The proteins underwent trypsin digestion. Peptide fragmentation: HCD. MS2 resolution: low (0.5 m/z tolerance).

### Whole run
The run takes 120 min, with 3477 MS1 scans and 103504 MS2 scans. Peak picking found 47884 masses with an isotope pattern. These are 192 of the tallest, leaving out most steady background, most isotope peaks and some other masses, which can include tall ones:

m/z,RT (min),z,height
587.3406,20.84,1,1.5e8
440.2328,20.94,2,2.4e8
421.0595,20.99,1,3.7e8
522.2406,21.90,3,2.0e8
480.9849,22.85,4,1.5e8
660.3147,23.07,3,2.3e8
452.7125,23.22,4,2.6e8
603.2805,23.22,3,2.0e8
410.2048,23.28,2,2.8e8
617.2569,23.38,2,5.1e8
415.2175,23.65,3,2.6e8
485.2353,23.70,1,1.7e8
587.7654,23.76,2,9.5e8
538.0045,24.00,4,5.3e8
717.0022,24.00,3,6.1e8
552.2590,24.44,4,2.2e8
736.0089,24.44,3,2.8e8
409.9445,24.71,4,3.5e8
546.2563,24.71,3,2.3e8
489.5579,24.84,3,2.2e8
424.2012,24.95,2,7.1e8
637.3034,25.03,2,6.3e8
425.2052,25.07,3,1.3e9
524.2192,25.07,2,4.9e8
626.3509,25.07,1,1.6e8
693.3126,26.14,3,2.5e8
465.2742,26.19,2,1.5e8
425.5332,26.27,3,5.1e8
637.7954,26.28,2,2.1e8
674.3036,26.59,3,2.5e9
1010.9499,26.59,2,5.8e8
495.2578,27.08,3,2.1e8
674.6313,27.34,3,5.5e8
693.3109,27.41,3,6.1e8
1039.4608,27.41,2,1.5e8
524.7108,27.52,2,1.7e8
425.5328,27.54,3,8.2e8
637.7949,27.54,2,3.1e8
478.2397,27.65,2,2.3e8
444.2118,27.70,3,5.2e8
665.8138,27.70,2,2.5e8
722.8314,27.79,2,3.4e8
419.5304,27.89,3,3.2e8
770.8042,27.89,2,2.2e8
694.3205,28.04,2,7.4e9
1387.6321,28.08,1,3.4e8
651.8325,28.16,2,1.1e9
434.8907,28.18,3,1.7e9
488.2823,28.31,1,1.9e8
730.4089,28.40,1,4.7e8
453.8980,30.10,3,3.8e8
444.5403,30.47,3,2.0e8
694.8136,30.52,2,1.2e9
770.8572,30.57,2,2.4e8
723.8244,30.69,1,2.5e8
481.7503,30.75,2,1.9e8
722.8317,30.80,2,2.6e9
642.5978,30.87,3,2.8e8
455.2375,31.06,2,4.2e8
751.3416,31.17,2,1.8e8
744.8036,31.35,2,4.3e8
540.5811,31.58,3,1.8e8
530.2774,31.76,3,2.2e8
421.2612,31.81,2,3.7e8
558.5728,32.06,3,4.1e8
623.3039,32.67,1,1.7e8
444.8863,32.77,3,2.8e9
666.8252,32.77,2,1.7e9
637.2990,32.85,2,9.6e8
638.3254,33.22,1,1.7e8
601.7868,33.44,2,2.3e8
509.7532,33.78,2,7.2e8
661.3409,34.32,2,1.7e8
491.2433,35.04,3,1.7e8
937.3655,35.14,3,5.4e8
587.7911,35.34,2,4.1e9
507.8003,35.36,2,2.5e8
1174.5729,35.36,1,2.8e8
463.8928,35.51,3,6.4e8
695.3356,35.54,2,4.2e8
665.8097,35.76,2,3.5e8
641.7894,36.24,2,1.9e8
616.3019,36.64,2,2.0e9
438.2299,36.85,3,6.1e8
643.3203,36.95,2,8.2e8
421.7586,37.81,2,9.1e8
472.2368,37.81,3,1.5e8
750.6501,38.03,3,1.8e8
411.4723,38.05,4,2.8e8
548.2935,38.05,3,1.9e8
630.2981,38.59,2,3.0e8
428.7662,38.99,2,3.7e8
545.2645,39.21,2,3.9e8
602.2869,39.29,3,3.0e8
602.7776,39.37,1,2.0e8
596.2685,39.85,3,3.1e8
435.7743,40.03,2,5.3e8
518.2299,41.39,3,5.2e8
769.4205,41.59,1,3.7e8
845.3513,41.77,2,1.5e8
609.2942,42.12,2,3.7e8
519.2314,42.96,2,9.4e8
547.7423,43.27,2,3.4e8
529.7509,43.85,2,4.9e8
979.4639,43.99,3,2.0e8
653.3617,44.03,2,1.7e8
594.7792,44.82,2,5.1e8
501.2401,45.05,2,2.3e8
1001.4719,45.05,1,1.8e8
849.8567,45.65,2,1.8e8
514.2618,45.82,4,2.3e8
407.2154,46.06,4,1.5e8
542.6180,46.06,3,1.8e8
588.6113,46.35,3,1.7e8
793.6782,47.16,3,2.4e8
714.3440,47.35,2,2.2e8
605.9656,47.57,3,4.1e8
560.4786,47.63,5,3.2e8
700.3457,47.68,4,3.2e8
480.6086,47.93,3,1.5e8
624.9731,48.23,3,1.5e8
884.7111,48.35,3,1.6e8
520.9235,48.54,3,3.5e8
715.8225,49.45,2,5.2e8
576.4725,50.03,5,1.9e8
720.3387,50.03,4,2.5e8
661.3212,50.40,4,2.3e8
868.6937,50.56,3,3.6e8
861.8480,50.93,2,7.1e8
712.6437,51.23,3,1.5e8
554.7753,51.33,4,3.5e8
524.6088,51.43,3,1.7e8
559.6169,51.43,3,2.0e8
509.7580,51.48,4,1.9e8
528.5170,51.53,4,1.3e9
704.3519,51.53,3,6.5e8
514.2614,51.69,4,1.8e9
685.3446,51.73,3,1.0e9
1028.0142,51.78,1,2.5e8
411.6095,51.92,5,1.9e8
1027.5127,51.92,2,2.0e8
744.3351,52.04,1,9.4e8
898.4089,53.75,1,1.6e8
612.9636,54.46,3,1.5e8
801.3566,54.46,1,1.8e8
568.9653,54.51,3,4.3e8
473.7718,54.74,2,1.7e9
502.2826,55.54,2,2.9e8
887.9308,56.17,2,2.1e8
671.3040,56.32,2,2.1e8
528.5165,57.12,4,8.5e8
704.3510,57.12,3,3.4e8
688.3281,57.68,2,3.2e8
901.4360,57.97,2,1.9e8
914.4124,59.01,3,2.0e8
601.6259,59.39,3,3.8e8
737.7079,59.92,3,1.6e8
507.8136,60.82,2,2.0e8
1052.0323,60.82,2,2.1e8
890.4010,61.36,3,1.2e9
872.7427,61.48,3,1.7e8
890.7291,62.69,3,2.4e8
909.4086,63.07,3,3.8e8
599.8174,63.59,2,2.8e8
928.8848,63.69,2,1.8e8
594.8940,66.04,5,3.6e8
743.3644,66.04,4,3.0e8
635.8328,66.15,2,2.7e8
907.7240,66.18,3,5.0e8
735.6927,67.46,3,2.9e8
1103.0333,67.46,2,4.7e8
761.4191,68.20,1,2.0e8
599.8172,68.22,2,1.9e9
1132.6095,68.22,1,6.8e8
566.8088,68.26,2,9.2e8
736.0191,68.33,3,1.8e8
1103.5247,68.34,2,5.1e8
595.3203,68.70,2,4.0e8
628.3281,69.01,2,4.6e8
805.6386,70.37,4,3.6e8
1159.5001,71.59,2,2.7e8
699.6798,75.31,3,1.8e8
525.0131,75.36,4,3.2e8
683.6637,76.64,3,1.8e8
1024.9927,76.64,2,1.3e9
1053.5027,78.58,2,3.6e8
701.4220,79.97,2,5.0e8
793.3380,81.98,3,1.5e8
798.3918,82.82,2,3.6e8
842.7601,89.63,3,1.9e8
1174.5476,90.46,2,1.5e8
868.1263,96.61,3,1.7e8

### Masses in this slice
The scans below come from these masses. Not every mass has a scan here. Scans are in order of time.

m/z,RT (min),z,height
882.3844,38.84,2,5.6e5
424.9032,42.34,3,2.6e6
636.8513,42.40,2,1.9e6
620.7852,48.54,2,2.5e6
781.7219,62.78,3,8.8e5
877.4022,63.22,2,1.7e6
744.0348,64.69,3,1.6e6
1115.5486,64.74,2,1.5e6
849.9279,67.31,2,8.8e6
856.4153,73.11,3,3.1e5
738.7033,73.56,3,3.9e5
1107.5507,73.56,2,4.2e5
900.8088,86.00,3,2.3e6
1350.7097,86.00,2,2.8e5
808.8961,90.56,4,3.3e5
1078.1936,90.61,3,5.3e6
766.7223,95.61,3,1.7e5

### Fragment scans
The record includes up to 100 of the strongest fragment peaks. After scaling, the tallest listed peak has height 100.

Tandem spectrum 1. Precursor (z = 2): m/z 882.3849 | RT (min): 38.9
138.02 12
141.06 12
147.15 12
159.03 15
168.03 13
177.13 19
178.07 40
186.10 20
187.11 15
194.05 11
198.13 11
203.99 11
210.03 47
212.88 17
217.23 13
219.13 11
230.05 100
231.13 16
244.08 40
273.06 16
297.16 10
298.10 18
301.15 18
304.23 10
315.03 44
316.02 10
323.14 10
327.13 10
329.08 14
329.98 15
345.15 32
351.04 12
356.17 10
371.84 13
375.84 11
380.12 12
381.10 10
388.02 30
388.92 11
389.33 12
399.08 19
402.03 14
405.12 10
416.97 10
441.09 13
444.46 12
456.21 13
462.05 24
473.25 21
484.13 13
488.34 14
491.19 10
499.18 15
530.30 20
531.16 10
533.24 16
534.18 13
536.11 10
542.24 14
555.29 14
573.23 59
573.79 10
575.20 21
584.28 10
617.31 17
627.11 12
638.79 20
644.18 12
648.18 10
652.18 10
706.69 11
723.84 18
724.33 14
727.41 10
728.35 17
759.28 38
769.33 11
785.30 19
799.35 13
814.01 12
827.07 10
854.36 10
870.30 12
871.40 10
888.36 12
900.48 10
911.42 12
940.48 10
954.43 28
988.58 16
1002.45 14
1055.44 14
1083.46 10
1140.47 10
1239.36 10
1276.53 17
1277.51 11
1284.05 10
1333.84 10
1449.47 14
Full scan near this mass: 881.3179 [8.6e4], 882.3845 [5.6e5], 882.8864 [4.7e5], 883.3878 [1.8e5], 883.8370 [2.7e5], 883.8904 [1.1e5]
Peptide: ADQFANEWGQSGKDPN [99%]
Peak assignments:
mz,ion
230.05,y2
297.16,b3-H2O
298.10,b3-NH3
315.03,b3
327.13,y3-H2O
345.15,y3
456.21,y4-NH3
462.05,b4
473.25,y4
530.30,y5
533.24,b5
617.31,y6
759.28,b7-NH3
988.58,y9
1002.45,b9-NH3
1449.47,y13

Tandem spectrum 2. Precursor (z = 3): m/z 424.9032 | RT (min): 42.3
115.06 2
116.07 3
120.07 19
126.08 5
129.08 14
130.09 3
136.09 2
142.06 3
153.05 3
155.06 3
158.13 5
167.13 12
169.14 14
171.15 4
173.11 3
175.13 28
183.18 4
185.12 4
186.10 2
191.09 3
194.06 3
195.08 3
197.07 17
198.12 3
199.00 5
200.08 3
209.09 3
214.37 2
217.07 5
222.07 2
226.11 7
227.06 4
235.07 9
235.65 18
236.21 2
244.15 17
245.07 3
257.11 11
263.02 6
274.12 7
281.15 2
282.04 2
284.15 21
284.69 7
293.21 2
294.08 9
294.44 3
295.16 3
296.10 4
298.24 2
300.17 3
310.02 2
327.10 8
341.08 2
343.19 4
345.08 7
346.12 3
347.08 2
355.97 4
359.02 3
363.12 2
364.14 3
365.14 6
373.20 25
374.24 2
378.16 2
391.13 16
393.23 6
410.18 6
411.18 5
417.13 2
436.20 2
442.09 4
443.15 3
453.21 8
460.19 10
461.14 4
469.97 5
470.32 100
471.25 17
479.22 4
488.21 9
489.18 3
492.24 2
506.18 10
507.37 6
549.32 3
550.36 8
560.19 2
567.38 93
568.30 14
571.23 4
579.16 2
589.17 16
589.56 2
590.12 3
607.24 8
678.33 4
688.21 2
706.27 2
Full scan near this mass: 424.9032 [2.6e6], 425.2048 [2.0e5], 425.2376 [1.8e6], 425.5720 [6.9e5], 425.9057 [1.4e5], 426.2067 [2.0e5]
Peptide: KDFDTVPPVVR [99%]
Peak assignments:
mz,ion
120.07,imm F
175.13,y1
235.65,y4++
244.15,b2
257.11,y2-NH3
274.12,y2
284.15,y5++
373.20,y3
391.13,b3
453.21,y4-NH3
470.32,y4
471.25,y4 13C
488.21,b4-H2O
506.18,b4
567.38,y5
568.30,y5 13C
607.24,b5
706.27,b6

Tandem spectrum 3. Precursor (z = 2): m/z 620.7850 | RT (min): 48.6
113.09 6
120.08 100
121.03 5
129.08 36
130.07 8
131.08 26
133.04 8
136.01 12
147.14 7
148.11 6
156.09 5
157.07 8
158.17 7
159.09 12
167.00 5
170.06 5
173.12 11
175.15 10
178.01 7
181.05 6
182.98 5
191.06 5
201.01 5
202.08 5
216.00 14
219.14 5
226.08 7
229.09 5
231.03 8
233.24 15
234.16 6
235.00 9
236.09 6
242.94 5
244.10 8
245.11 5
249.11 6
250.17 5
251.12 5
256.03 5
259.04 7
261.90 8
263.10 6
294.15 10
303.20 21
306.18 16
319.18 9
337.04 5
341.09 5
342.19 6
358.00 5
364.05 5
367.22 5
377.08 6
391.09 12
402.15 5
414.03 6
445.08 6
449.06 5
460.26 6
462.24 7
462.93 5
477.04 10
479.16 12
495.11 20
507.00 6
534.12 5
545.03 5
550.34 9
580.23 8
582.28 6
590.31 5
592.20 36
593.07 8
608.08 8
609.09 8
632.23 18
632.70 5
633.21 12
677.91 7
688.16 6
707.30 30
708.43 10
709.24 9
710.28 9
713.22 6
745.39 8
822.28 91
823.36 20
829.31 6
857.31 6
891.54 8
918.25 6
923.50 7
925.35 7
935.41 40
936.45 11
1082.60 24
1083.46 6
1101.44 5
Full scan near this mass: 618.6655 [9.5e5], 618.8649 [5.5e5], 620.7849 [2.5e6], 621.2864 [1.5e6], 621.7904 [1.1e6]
Peptide: SAFIDDLC(cam)GSR [99%]
Peak assignments:
mz,ion
120.08,imm F
131.08,a2
157.07,y1-H2O
159.09,b2
175.15,y1
244.10,y2-H2O
306.18,b3
319.18,y3
479.16,y4
592.20,y5
593.07,y5 13C
707.30,y6
708.43,y6 13C
822.28,y7
823.36,y7 13C
935.41,y8
936.45,y8 13C
1082.60,y9
1083.46,y9 13C

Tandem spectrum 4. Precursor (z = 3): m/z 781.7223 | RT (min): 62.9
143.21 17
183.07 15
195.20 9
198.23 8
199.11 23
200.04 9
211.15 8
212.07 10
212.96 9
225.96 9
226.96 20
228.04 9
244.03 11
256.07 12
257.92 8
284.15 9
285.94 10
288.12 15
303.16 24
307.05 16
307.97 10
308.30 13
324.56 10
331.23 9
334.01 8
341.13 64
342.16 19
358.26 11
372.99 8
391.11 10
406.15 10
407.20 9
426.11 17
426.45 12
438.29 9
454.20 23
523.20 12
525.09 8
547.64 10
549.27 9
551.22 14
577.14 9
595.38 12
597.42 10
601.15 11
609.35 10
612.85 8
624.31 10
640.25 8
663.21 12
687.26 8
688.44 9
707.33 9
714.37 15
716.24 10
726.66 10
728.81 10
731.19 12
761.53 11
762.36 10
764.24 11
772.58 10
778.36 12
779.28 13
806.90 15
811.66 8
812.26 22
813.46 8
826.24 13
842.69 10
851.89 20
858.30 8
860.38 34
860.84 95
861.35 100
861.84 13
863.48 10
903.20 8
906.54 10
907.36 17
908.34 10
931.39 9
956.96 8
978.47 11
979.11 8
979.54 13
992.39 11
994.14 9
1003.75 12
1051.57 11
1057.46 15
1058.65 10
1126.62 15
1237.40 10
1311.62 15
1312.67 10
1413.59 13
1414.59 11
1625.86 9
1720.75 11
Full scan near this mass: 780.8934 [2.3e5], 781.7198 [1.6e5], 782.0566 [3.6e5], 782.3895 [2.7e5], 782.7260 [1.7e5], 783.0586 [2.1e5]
Peptide: AVPENLPPLTADFAEDKEVC(cam)K [90%]
Peak assignments:
mz,ion
307.05,y2
406.15,y3
454.20,y7++
624.31,b6
663.21,y5
778.36,y6
812.26,y14++
860.84,y15++
907.36,y7
908.34,y7 13C
931.39,b9
978.47,y8
1311.62,y11
1312.67,y11 13C

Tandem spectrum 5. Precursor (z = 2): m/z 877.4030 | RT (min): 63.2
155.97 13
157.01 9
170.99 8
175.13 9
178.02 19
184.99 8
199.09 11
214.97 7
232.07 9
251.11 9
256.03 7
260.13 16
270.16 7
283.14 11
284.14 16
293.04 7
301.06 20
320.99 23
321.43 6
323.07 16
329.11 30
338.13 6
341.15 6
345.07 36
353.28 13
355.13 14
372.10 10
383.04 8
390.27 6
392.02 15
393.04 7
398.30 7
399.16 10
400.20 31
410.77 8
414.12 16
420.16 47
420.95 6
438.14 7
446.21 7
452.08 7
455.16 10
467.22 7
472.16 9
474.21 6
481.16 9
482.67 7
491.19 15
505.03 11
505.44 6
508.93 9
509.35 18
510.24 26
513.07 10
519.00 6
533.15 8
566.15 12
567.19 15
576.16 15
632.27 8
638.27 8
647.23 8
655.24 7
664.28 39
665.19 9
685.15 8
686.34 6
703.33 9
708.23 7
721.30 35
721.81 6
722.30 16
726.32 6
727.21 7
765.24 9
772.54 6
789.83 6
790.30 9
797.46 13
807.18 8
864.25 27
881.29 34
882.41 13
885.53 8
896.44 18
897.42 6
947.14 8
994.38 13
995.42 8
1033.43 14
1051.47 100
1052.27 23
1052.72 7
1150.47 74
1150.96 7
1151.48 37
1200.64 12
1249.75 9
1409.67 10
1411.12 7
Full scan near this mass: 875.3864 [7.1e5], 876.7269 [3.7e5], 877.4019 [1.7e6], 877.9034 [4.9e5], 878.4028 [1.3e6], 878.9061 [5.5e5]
Peptide: LAC(cam)C(cam)VVGLC(cam)GPGPWAH [99%]
Peak assignments:
mz,ion
155.97,y1
184.99,b2
345.07,b3
505.03,b4
510.24,y4
567.19,y5
576.16,a5 or y11++
647.23,y6-NH3
664.28,y6
665.19,y6 13C
703.33,b6
721.30,y7
881.29,y8
882.41,y8 13C
994.38,y9
995.42,y9 13C
1033.43,b9
1051.47,y10
1150.47,y11
1409.67,y13

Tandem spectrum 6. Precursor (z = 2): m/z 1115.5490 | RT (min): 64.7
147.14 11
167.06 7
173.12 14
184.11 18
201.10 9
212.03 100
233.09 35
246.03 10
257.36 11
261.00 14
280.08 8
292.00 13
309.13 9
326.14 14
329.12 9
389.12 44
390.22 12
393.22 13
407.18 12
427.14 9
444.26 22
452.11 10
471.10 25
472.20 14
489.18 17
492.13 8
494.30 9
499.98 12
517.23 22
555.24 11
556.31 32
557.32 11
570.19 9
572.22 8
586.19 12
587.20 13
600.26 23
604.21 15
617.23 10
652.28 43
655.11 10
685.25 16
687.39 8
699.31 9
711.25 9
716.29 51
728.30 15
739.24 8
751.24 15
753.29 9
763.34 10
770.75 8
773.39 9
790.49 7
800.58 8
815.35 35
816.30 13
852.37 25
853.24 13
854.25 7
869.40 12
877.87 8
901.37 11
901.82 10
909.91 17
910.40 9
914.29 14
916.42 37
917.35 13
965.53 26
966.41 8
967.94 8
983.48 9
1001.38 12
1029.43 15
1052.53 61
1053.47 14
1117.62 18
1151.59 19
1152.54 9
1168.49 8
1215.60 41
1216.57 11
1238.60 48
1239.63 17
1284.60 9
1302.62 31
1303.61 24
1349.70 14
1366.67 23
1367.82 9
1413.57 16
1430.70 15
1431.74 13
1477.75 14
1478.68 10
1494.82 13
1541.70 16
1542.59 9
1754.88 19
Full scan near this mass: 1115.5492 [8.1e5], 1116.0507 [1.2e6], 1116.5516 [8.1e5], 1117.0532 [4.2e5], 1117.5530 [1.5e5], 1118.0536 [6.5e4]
Peptide: SLPNPYQQSVSLTVC(cam)YM(ox)VK [99%]
Peak assignments:
mz,ion
147.14,y1
173.12,a2
201.10,b2
246.03,y2
280.08,b3-H2O
393.22,y3
492.13,b5-NH3
556.31,y4
557.32,y4 13C
652.28,y11++
699.31,y5-NH3
716.29,y5
770.75,y13-H2O++
800.58,b7
815.35,y6
816.30,y6 13C
909.91,y15++
910.40,b8-H2O
916.42,y7
917.35,y7 13C
1029.43,y8
1215.60,y10
1216.57,y10 13C
1284.60,y11-H2O
1302.62,y11
1303.61,y11 13C
1430.70,y12
1431.74,y12 13C
1541.70,y13-NH3
1542.59,y13-NH3 13C

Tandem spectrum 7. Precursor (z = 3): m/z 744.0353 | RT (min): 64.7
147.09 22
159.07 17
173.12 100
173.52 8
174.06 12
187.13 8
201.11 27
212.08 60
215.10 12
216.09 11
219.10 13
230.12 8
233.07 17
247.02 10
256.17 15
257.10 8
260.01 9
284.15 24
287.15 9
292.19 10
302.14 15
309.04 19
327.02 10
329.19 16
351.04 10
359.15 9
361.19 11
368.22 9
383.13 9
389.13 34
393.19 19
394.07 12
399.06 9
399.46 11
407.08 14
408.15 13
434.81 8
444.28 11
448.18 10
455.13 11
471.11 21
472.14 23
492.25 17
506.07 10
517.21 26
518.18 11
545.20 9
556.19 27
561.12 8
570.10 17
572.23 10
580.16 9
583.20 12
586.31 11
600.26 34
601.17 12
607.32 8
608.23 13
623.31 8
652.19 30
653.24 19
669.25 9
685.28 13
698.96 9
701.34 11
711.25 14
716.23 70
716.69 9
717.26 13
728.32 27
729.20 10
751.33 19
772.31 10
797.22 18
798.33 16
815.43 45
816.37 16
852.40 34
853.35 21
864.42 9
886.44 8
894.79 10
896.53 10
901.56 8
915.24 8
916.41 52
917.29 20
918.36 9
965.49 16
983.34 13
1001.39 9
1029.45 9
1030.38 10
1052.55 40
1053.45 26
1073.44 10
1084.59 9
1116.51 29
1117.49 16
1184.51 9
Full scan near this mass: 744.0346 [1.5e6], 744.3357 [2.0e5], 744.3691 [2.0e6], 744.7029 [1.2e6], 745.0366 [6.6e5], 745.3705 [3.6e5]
Same neutral mass as scan 6, in a different charge state and at about the same time. Recurring here: that scan's y1, y3, y4, y5, y6, y7, y8 and y11++.
Peptide: SLPNPYQQSVSLTVC(cam)YM(ox)VK [99%]
Peak assignments:
mz,ion
147.09,y1
173.12,a2
201.11,b2
393.19,y3
492.25,b5-NH3
556.19,y4
608.23,y10++
652.19,y11++
716.23,y5
815.43,y6
816.37,y6 13C
852.40,y14-H2O++
916.41,y7
917.29,y7 13C
1029.45,y8
1116.51,y9
1117.49,y9 13C

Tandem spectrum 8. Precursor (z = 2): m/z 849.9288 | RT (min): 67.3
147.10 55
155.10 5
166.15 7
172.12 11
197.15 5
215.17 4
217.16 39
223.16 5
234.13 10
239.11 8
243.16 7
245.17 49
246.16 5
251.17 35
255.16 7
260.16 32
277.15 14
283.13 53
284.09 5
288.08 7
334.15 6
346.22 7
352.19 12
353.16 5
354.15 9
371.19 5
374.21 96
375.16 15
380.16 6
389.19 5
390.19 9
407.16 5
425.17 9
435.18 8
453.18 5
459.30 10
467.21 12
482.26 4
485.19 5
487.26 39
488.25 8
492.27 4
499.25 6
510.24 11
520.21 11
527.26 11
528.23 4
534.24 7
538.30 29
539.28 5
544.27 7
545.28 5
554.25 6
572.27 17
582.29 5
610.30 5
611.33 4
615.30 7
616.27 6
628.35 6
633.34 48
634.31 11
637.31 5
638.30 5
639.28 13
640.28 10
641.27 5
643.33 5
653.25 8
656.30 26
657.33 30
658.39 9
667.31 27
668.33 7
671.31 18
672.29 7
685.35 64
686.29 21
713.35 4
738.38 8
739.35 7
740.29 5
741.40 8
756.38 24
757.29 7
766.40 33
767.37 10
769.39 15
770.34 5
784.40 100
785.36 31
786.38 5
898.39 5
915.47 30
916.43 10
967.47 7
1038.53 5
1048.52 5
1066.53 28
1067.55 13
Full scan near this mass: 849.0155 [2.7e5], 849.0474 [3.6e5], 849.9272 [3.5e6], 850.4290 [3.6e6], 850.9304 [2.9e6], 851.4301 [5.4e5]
Peptide: LHTDAFVPGQPFELQ [99%]
Peak assignments:
mz,ion
147.10,y1
223.16,a2
243.16,y2-NH3
251.17,b2
260.16,y2
334.15,b3-H2O
352.19,b3
371.19,y3-H2O
389.19,y3
467.21,b4
510.24,a5
520.21,b5-H2O
538.30,b5
539.28,b5 13C
615.30,y5-H2O
633.34,y5
634.31,y5 13C
657.33,a6
667.31,b6-H2O
685.35,b6
686.29,b6 13C
756.38,a7
766.40,b7-H2O
767.37,b7-H2O 13C
784.40,b7
785.36,b7 13C
915.47,y8
916.43,y8 13C
1038.53,a10
1048.52,b10-H2O
1066.53,b10
1067.55,b10 13C

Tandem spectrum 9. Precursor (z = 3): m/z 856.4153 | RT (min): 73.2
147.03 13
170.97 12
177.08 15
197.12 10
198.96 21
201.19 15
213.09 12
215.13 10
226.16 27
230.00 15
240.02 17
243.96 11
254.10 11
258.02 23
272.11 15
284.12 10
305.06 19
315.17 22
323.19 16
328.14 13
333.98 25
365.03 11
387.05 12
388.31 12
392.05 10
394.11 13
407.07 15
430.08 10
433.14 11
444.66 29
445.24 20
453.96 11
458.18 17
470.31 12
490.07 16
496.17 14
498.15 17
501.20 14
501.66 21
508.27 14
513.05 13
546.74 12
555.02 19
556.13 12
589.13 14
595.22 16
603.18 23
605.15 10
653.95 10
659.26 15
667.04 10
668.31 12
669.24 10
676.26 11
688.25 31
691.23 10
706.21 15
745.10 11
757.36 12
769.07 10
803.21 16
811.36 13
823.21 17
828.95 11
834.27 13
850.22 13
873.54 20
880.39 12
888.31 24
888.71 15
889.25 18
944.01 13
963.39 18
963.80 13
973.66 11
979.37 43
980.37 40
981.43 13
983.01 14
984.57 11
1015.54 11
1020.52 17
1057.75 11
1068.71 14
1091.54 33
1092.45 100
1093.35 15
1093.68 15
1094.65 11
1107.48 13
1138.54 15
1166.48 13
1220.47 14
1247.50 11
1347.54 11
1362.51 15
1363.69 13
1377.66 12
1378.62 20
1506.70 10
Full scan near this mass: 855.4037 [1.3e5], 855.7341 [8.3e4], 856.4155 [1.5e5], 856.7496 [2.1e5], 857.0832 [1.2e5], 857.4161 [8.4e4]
Peptide: (cam)-HPDPTTLC(cam)LIAAEAGLSEEETQK [40%]; H(cam)PDPTTLC(cam)LIAAEAGLSEEETQK [30%]
Peak assignments for the leading candidate:
mz,ion
147.03,y1
407.07,b3
546.74,b9++ or y10++
605.15,b5
688.25,b6-H2O
706.21,b6
963.39,y8
979.37,b8
1020.52,y9
1091.54,y10
1092.45,b9
1093.35,b9 13C
1138.54,y21++
1220.47,y11
1347.54,b12
1362.51,y13
1363.69,y13 13C

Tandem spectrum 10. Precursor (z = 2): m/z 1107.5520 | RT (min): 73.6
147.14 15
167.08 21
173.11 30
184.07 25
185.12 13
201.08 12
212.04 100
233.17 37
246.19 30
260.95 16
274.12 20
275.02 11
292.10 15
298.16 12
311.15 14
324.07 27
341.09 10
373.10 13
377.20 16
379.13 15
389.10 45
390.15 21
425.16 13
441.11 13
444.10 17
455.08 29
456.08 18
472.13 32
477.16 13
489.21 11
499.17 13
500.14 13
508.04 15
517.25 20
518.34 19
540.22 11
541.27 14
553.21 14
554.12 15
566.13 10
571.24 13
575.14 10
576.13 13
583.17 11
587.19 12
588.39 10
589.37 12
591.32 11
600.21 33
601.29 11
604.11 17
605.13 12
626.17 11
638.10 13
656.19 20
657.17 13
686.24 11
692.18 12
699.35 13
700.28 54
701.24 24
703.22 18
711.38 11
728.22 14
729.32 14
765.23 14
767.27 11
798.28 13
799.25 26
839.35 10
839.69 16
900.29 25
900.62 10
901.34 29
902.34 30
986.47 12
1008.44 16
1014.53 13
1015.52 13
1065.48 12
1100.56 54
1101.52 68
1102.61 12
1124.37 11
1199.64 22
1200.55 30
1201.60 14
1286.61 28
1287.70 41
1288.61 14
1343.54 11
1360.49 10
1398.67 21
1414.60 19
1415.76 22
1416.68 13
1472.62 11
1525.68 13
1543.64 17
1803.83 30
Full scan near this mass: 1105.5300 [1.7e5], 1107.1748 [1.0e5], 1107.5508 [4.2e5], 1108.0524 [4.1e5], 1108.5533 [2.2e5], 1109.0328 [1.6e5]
Relative to scan 6, this peptide measures about 15.99 Da lighter. Recurring here: that scan's b2, y1 and y2. Moved by the same mass: that scan's y3 to 377.20, y4 to 540.22, y5 to 700.28, y6 to 799.25, y7 to 900.29.
Peptide: SLPNPYQQSVSLTVC(cam)YMVK [99%]
Peak assignments:
mz,ion
147.14,y1
173.11,a2
201.08,b2
246.19,y2
298.16,b3
377.20,y3
540.22,y4
600.21,y10++
700.28,y5
701.24,y5 13C
799.25,y6
900.29,y7
1100.56,y9
1199.64,y10
1286.61,y11
1398.67,b13-NH3
1414.60,y12
1415.76,b13
1416.68,b13 13C
1525.68,y13-NH3

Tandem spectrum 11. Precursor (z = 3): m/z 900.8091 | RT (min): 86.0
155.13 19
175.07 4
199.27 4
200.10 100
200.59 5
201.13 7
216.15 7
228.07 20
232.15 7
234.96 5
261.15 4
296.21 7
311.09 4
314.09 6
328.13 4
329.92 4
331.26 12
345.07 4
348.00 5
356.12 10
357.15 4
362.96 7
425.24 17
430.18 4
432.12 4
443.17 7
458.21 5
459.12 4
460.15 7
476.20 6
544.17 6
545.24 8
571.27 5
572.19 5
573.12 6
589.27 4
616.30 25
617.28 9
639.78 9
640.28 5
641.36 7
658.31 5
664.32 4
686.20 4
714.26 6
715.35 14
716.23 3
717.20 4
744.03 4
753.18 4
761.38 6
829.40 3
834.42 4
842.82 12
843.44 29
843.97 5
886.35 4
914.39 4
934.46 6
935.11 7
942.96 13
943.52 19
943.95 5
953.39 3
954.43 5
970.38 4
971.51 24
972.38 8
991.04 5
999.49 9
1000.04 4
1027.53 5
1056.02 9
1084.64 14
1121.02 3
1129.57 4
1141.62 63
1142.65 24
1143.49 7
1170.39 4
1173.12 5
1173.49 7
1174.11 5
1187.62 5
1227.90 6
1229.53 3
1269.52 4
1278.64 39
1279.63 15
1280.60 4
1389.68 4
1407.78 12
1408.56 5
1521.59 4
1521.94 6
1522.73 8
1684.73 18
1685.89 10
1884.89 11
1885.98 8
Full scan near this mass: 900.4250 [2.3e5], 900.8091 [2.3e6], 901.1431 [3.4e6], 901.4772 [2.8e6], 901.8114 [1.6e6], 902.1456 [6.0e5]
Peptide: (cam)-GIQSFLLSIYNEHGIQQVGVEVGR [70%]
Peak assignments:
mz,ion
175.07,y1
200.10,a2
228.07,b2
232.15,y2
328.13,a3
331.26,y3
356.12,b3
425.24,b4-H2O
460.15,y4
571.27,y11++
572.19,b5-H2O
616.30,y6
617.28,y6 13C
639.78,y12++
715.35,y7
716.23,y7 13C
761.38,y14++
842.82,y15++
843.44,y8
942.96,y17++
953.39,y9-H2O
954.43,y9-NH3
971.51,y9
972.38,y9 13C
999.49,y18++ or b9-NH3
1056.02,y19++
1084.64,y10
1129.57,y20++
1141.62,y11
1142.65,y11 13C
1173.12,y21++
1278.64,y12
1279.63,y12 13C
1389.68,y13-H2O
1407.78,y13
1684.73,y15
1685.89,y15 13C
1884.89,y17
1885.98,y17 13C

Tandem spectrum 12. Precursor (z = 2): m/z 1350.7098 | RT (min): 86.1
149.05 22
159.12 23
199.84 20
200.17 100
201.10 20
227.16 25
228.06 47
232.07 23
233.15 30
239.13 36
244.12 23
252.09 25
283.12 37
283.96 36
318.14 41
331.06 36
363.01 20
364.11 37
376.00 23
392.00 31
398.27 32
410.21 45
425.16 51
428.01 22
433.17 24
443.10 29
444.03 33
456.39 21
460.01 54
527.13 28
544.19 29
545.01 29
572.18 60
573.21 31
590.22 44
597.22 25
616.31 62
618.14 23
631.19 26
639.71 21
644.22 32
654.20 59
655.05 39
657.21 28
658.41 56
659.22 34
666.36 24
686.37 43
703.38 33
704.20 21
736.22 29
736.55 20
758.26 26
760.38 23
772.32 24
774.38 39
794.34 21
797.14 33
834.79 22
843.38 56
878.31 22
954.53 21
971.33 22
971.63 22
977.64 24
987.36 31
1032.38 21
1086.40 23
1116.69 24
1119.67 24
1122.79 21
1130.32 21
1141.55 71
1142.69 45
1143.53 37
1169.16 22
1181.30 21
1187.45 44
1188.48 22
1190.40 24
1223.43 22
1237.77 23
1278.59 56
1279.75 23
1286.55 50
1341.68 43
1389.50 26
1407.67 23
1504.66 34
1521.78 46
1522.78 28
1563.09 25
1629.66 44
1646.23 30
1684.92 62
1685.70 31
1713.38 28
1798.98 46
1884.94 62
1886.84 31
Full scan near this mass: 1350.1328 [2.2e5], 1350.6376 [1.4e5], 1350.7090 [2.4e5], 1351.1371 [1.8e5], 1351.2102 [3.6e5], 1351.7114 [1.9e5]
Peptide: (cam)-GIQSFLLSIYNEHGIQQVGVEVGR [70%]
Peak assignments:
mz,ion
200.17,a2
228.06,b2
232.07,y2
331.06,y3
425.16,b4-H2O
443.10,b4
572.18,b5-H2O
590.22,b5
616.31,y6
639.71,y12++
686.37,b6-NH3
703.38,b6
843.38,y8
954.53,y9-NH3
971.33,y9
1141.55,y11
1142.69,y11 13C
1278.59,y12
1279.75,y12 13C
1341.68,prec-H2O++
1407.67,y13
1521.78,y14
1522.78,y14 13C
1684.92,y15
1884.94,y17

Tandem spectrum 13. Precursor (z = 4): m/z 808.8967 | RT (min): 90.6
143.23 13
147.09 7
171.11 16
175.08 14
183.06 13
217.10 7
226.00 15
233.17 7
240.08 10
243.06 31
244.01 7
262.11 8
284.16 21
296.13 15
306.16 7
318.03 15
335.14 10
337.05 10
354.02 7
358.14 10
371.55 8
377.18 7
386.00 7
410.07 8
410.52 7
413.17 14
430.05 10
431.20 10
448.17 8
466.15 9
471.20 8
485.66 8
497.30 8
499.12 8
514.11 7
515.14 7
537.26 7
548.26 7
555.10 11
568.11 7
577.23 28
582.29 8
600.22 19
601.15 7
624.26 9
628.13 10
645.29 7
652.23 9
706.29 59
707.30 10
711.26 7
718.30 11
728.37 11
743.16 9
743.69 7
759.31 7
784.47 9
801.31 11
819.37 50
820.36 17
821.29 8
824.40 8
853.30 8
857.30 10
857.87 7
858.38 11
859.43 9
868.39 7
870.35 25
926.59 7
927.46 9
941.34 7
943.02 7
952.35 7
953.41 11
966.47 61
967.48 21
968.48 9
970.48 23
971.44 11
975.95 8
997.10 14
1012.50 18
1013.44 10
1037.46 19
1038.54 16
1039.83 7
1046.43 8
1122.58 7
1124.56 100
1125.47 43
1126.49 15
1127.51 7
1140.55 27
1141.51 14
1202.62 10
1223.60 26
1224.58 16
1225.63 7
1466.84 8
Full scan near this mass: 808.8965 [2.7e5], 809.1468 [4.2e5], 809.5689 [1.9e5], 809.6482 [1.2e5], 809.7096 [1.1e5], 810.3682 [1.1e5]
Peptide: AVIEKPTGSEQPAGC(cam)LENQVSAFLEEIC(cam)R [99%]
Peak assignments:
mz,ion
171.11,b2
175.08,y1
284.16,b3
335.14,y2
413.17,b4
448.17,y3
577.23,y4
706.29,y5
707.30,y5 13C
819.37,y6
820.36,y6 13C
941.34,b18++
966.47,y7
967.48,y7 13C
1012.50,b10
1013.44,b10 13C
1037.46,y8
1122.58,b11-H2O
1124.56,y9
1125.47,y9 13C
1140.55,b11
1141.51,b11 13C
1223.60,y10
1224.58,y10 13C

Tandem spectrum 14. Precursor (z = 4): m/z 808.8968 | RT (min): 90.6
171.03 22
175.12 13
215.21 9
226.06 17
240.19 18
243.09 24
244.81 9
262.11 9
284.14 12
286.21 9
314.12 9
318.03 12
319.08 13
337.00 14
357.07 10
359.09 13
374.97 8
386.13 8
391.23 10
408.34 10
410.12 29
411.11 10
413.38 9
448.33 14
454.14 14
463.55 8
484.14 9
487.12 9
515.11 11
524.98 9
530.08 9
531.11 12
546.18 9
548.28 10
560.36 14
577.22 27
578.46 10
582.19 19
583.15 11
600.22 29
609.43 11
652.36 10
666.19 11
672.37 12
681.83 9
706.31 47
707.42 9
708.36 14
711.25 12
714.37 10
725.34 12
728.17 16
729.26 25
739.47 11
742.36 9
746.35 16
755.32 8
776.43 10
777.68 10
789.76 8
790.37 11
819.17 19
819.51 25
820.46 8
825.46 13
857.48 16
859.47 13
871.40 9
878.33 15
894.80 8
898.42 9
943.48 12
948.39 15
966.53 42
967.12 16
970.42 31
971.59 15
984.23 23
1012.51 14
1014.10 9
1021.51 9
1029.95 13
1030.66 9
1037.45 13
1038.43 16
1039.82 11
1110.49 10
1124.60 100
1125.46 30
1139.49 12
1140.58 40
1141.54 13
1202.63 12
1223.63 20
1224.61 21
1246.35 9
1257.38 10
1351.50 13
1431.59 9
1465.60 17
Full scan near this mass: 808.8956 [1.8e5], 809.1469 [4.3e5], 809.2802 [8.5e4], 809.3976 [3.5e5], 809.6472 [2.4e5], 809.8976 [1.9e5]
Same precursor as scan 13 and at about the same time. Shared peaks include that scan's y3, y4, y5, y6, y7, y8, y9 and y10.
Peptide: AVIEKPTGSEQPAGC(cam)LENQVSAFLEEIC(cam)R [99%]
Peak assignments:
mz,ion
171.03,b2
175.12,y1
284.14,b3
413.38,b4
448.33,y3
577.22,y4
706.31,y5
707.42,y5 13C
739.47,b7
819.51,y6
820.46,y6 13C
966.53,y7
1012.51,b10
1037.45,y8
1124.60,y9
1125.46,y9 13C
1140.58,b11
1141.54,b11 13C
1223.63,y10
1351.50,y11
1465.60,y12

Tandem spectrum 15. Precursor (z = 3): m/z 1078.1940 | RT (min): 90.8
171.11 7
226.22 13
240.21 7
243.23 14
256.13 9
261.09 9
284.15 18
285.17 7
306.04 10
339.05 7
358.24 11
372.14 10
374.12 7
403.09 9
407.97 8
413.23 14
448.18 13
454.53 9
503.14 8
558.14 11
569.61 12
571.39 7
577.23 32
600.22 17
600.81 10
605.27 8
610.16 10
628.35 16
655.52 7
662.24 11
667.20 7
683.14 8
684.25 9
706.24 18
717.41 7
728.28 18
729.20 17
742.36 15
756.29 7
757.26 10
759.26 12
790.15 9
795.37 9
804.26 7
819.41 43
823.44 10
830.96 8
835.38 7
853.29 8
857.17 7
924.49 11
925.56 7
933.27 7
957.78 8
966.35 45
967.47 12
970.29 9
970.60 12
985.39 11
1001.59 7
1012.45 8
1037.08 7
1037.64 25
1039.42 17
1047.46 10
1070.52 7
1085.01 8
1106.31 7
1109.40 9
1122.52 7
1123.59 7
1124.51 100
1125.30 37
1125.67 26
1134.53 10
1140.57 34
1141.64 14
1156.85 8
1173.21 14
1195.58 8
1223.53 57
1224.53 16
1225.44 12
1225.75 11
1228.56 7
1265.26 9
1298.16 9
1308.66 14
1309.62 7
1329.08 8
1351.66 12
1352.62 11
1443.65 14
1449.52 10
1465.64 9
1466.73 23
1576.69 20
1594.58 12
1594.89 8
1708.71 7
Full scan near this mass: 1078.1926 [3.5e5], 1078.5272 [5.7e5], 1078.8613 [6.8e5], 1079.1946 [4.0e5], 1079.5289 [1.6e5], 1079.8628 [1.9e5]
The same neutral mass as scan 14, at another charge and at about the same time. The peaks in common include scan 14's y4, y5, y6, y7, y9, y10, y11 and y12.
Peptide: AVIEKPTGSEQPAGC(cam)LENQVSAFLEEIC(cam)R [99%]
Peak assignments:
mz,ion
171.11,b2
256.13,a3
284.15,b3
413.23,b4
448.18,y3
577.23,y4
706.24,y5
819.41,y6
966.35,y7
967.47,y7 13C
1012.45,b10
1047.46,y18++
1122.52,b11-H2O
1124.51,y9
1134.53,b22++
1140.57,b11
1141.64,b11 13C
1223.53,y10
1224.53,y10 13C
1298.16,y23++
1308.66,b13
1309.62,b13 13C
1329.08,b25++
1351.66,y11
1352.62,y11 13C
1465.64,y12
1576.69,y13-H2O
1594.58,y13

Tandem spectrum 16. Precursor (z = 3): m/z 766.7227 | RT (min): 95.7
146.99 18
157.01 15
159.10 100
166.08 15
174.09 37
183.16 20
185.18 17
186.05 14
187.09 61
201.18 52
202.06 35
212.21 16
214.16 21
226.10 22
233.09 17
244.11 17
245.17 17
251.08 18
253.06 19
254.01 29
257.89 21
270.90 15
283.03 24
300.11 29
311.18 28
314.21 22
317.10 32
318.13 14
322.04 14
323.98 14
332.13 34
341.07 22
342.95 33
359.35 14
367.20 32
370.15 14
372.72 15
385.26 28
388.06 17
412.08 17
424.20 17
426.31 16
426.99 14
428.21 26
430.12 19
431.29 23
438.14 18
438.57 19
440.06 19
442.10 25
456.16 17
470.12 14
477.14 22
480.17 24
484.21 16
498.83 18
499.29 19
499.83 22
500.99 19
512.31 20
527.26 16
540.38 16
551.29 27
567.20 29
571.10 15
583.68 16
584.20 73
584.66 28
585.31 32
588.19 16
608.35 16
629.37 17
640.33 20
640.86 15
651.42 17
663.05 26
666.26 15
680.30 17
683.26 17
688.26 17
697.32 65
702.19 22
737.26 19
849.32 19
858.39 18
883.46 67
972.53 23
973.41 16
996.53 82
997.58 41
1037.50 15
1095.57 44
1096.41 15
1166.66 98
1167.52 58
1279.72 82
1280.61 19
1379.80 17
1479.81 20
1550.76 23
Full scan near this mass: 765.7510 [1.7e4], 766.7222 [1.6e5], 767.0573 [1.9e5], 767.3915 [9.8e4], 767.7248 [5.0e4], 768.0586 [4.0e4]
Peptide: DANSSSWATVLAVLWLHDNAK [99%]
Peak assignments:
mz,ion
146.99,y1
159.10,imm W
187.09,b2
314.21,y3-H2O
332.13,y3
370.15,b4-H2O
388.06,b4
498.83,y8++
584.20,y5
640.33,y11++
680.30,y6-NH3
697.32,y6
883.46,y7
996.53,y8
997.58,y8 13C
1095.57,y9
1096.41,y9 13C
1166.66,y10
1167.52,y10 13C
1279.72,y11
1280.61,y11 13C
1479.81,y13

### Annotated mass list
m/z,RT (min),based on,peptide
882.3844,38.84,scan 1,ADQFANEWGQSGKDPN
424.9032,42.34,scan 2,KDFDTVPPVVR
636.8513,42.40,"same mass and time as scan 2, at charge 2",KDFDTVPPVVR
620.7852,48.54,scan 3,SAFIDDLC(cam)GSR
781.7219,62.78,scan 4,AVPENLPPLTADFAEDKEVC(cam)K
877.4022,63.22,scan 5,LAC(cam)C(cam)VVGLC(cam)GPGPWAH
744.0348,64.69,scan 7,SLPNPYQQSVSLTVC(cam)YM(ox)VK
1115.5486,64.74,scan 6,SLPNPYQQSVSLTVC(cam)YM(ox)VK
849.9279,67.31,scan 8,LHTDAFVPGQPFELQ
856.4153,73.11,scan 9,(cam)-HPDPTTLC(cam)LIAAEAGLSEEETQK (only a guess)
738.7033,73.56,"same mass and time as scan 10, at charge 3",SLPNPYQQSVSLTVC(cam)YMVK
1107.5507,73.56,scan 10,SLPNPYQQSVSLTVC(cam)YMVK
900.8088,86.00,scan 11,(cam)-GIQSFLLSIYNEHGIQQVGVEVGR (uncertain)
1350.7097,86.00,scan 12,(cam)-GIQSFLLSIYNEHGIQQVGVEVGR (uncertain)
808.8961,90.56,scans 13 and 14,AVIEKPTGSEQPAGC(cam)LENQVSAFLEEIC(cam)R
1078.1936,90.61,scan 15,AVIEKPTGSEQPAGC(cam)LENQVSAFLEEIC(cam)R
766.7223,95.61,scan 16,DANSSSWATVLAVLWLHDNAK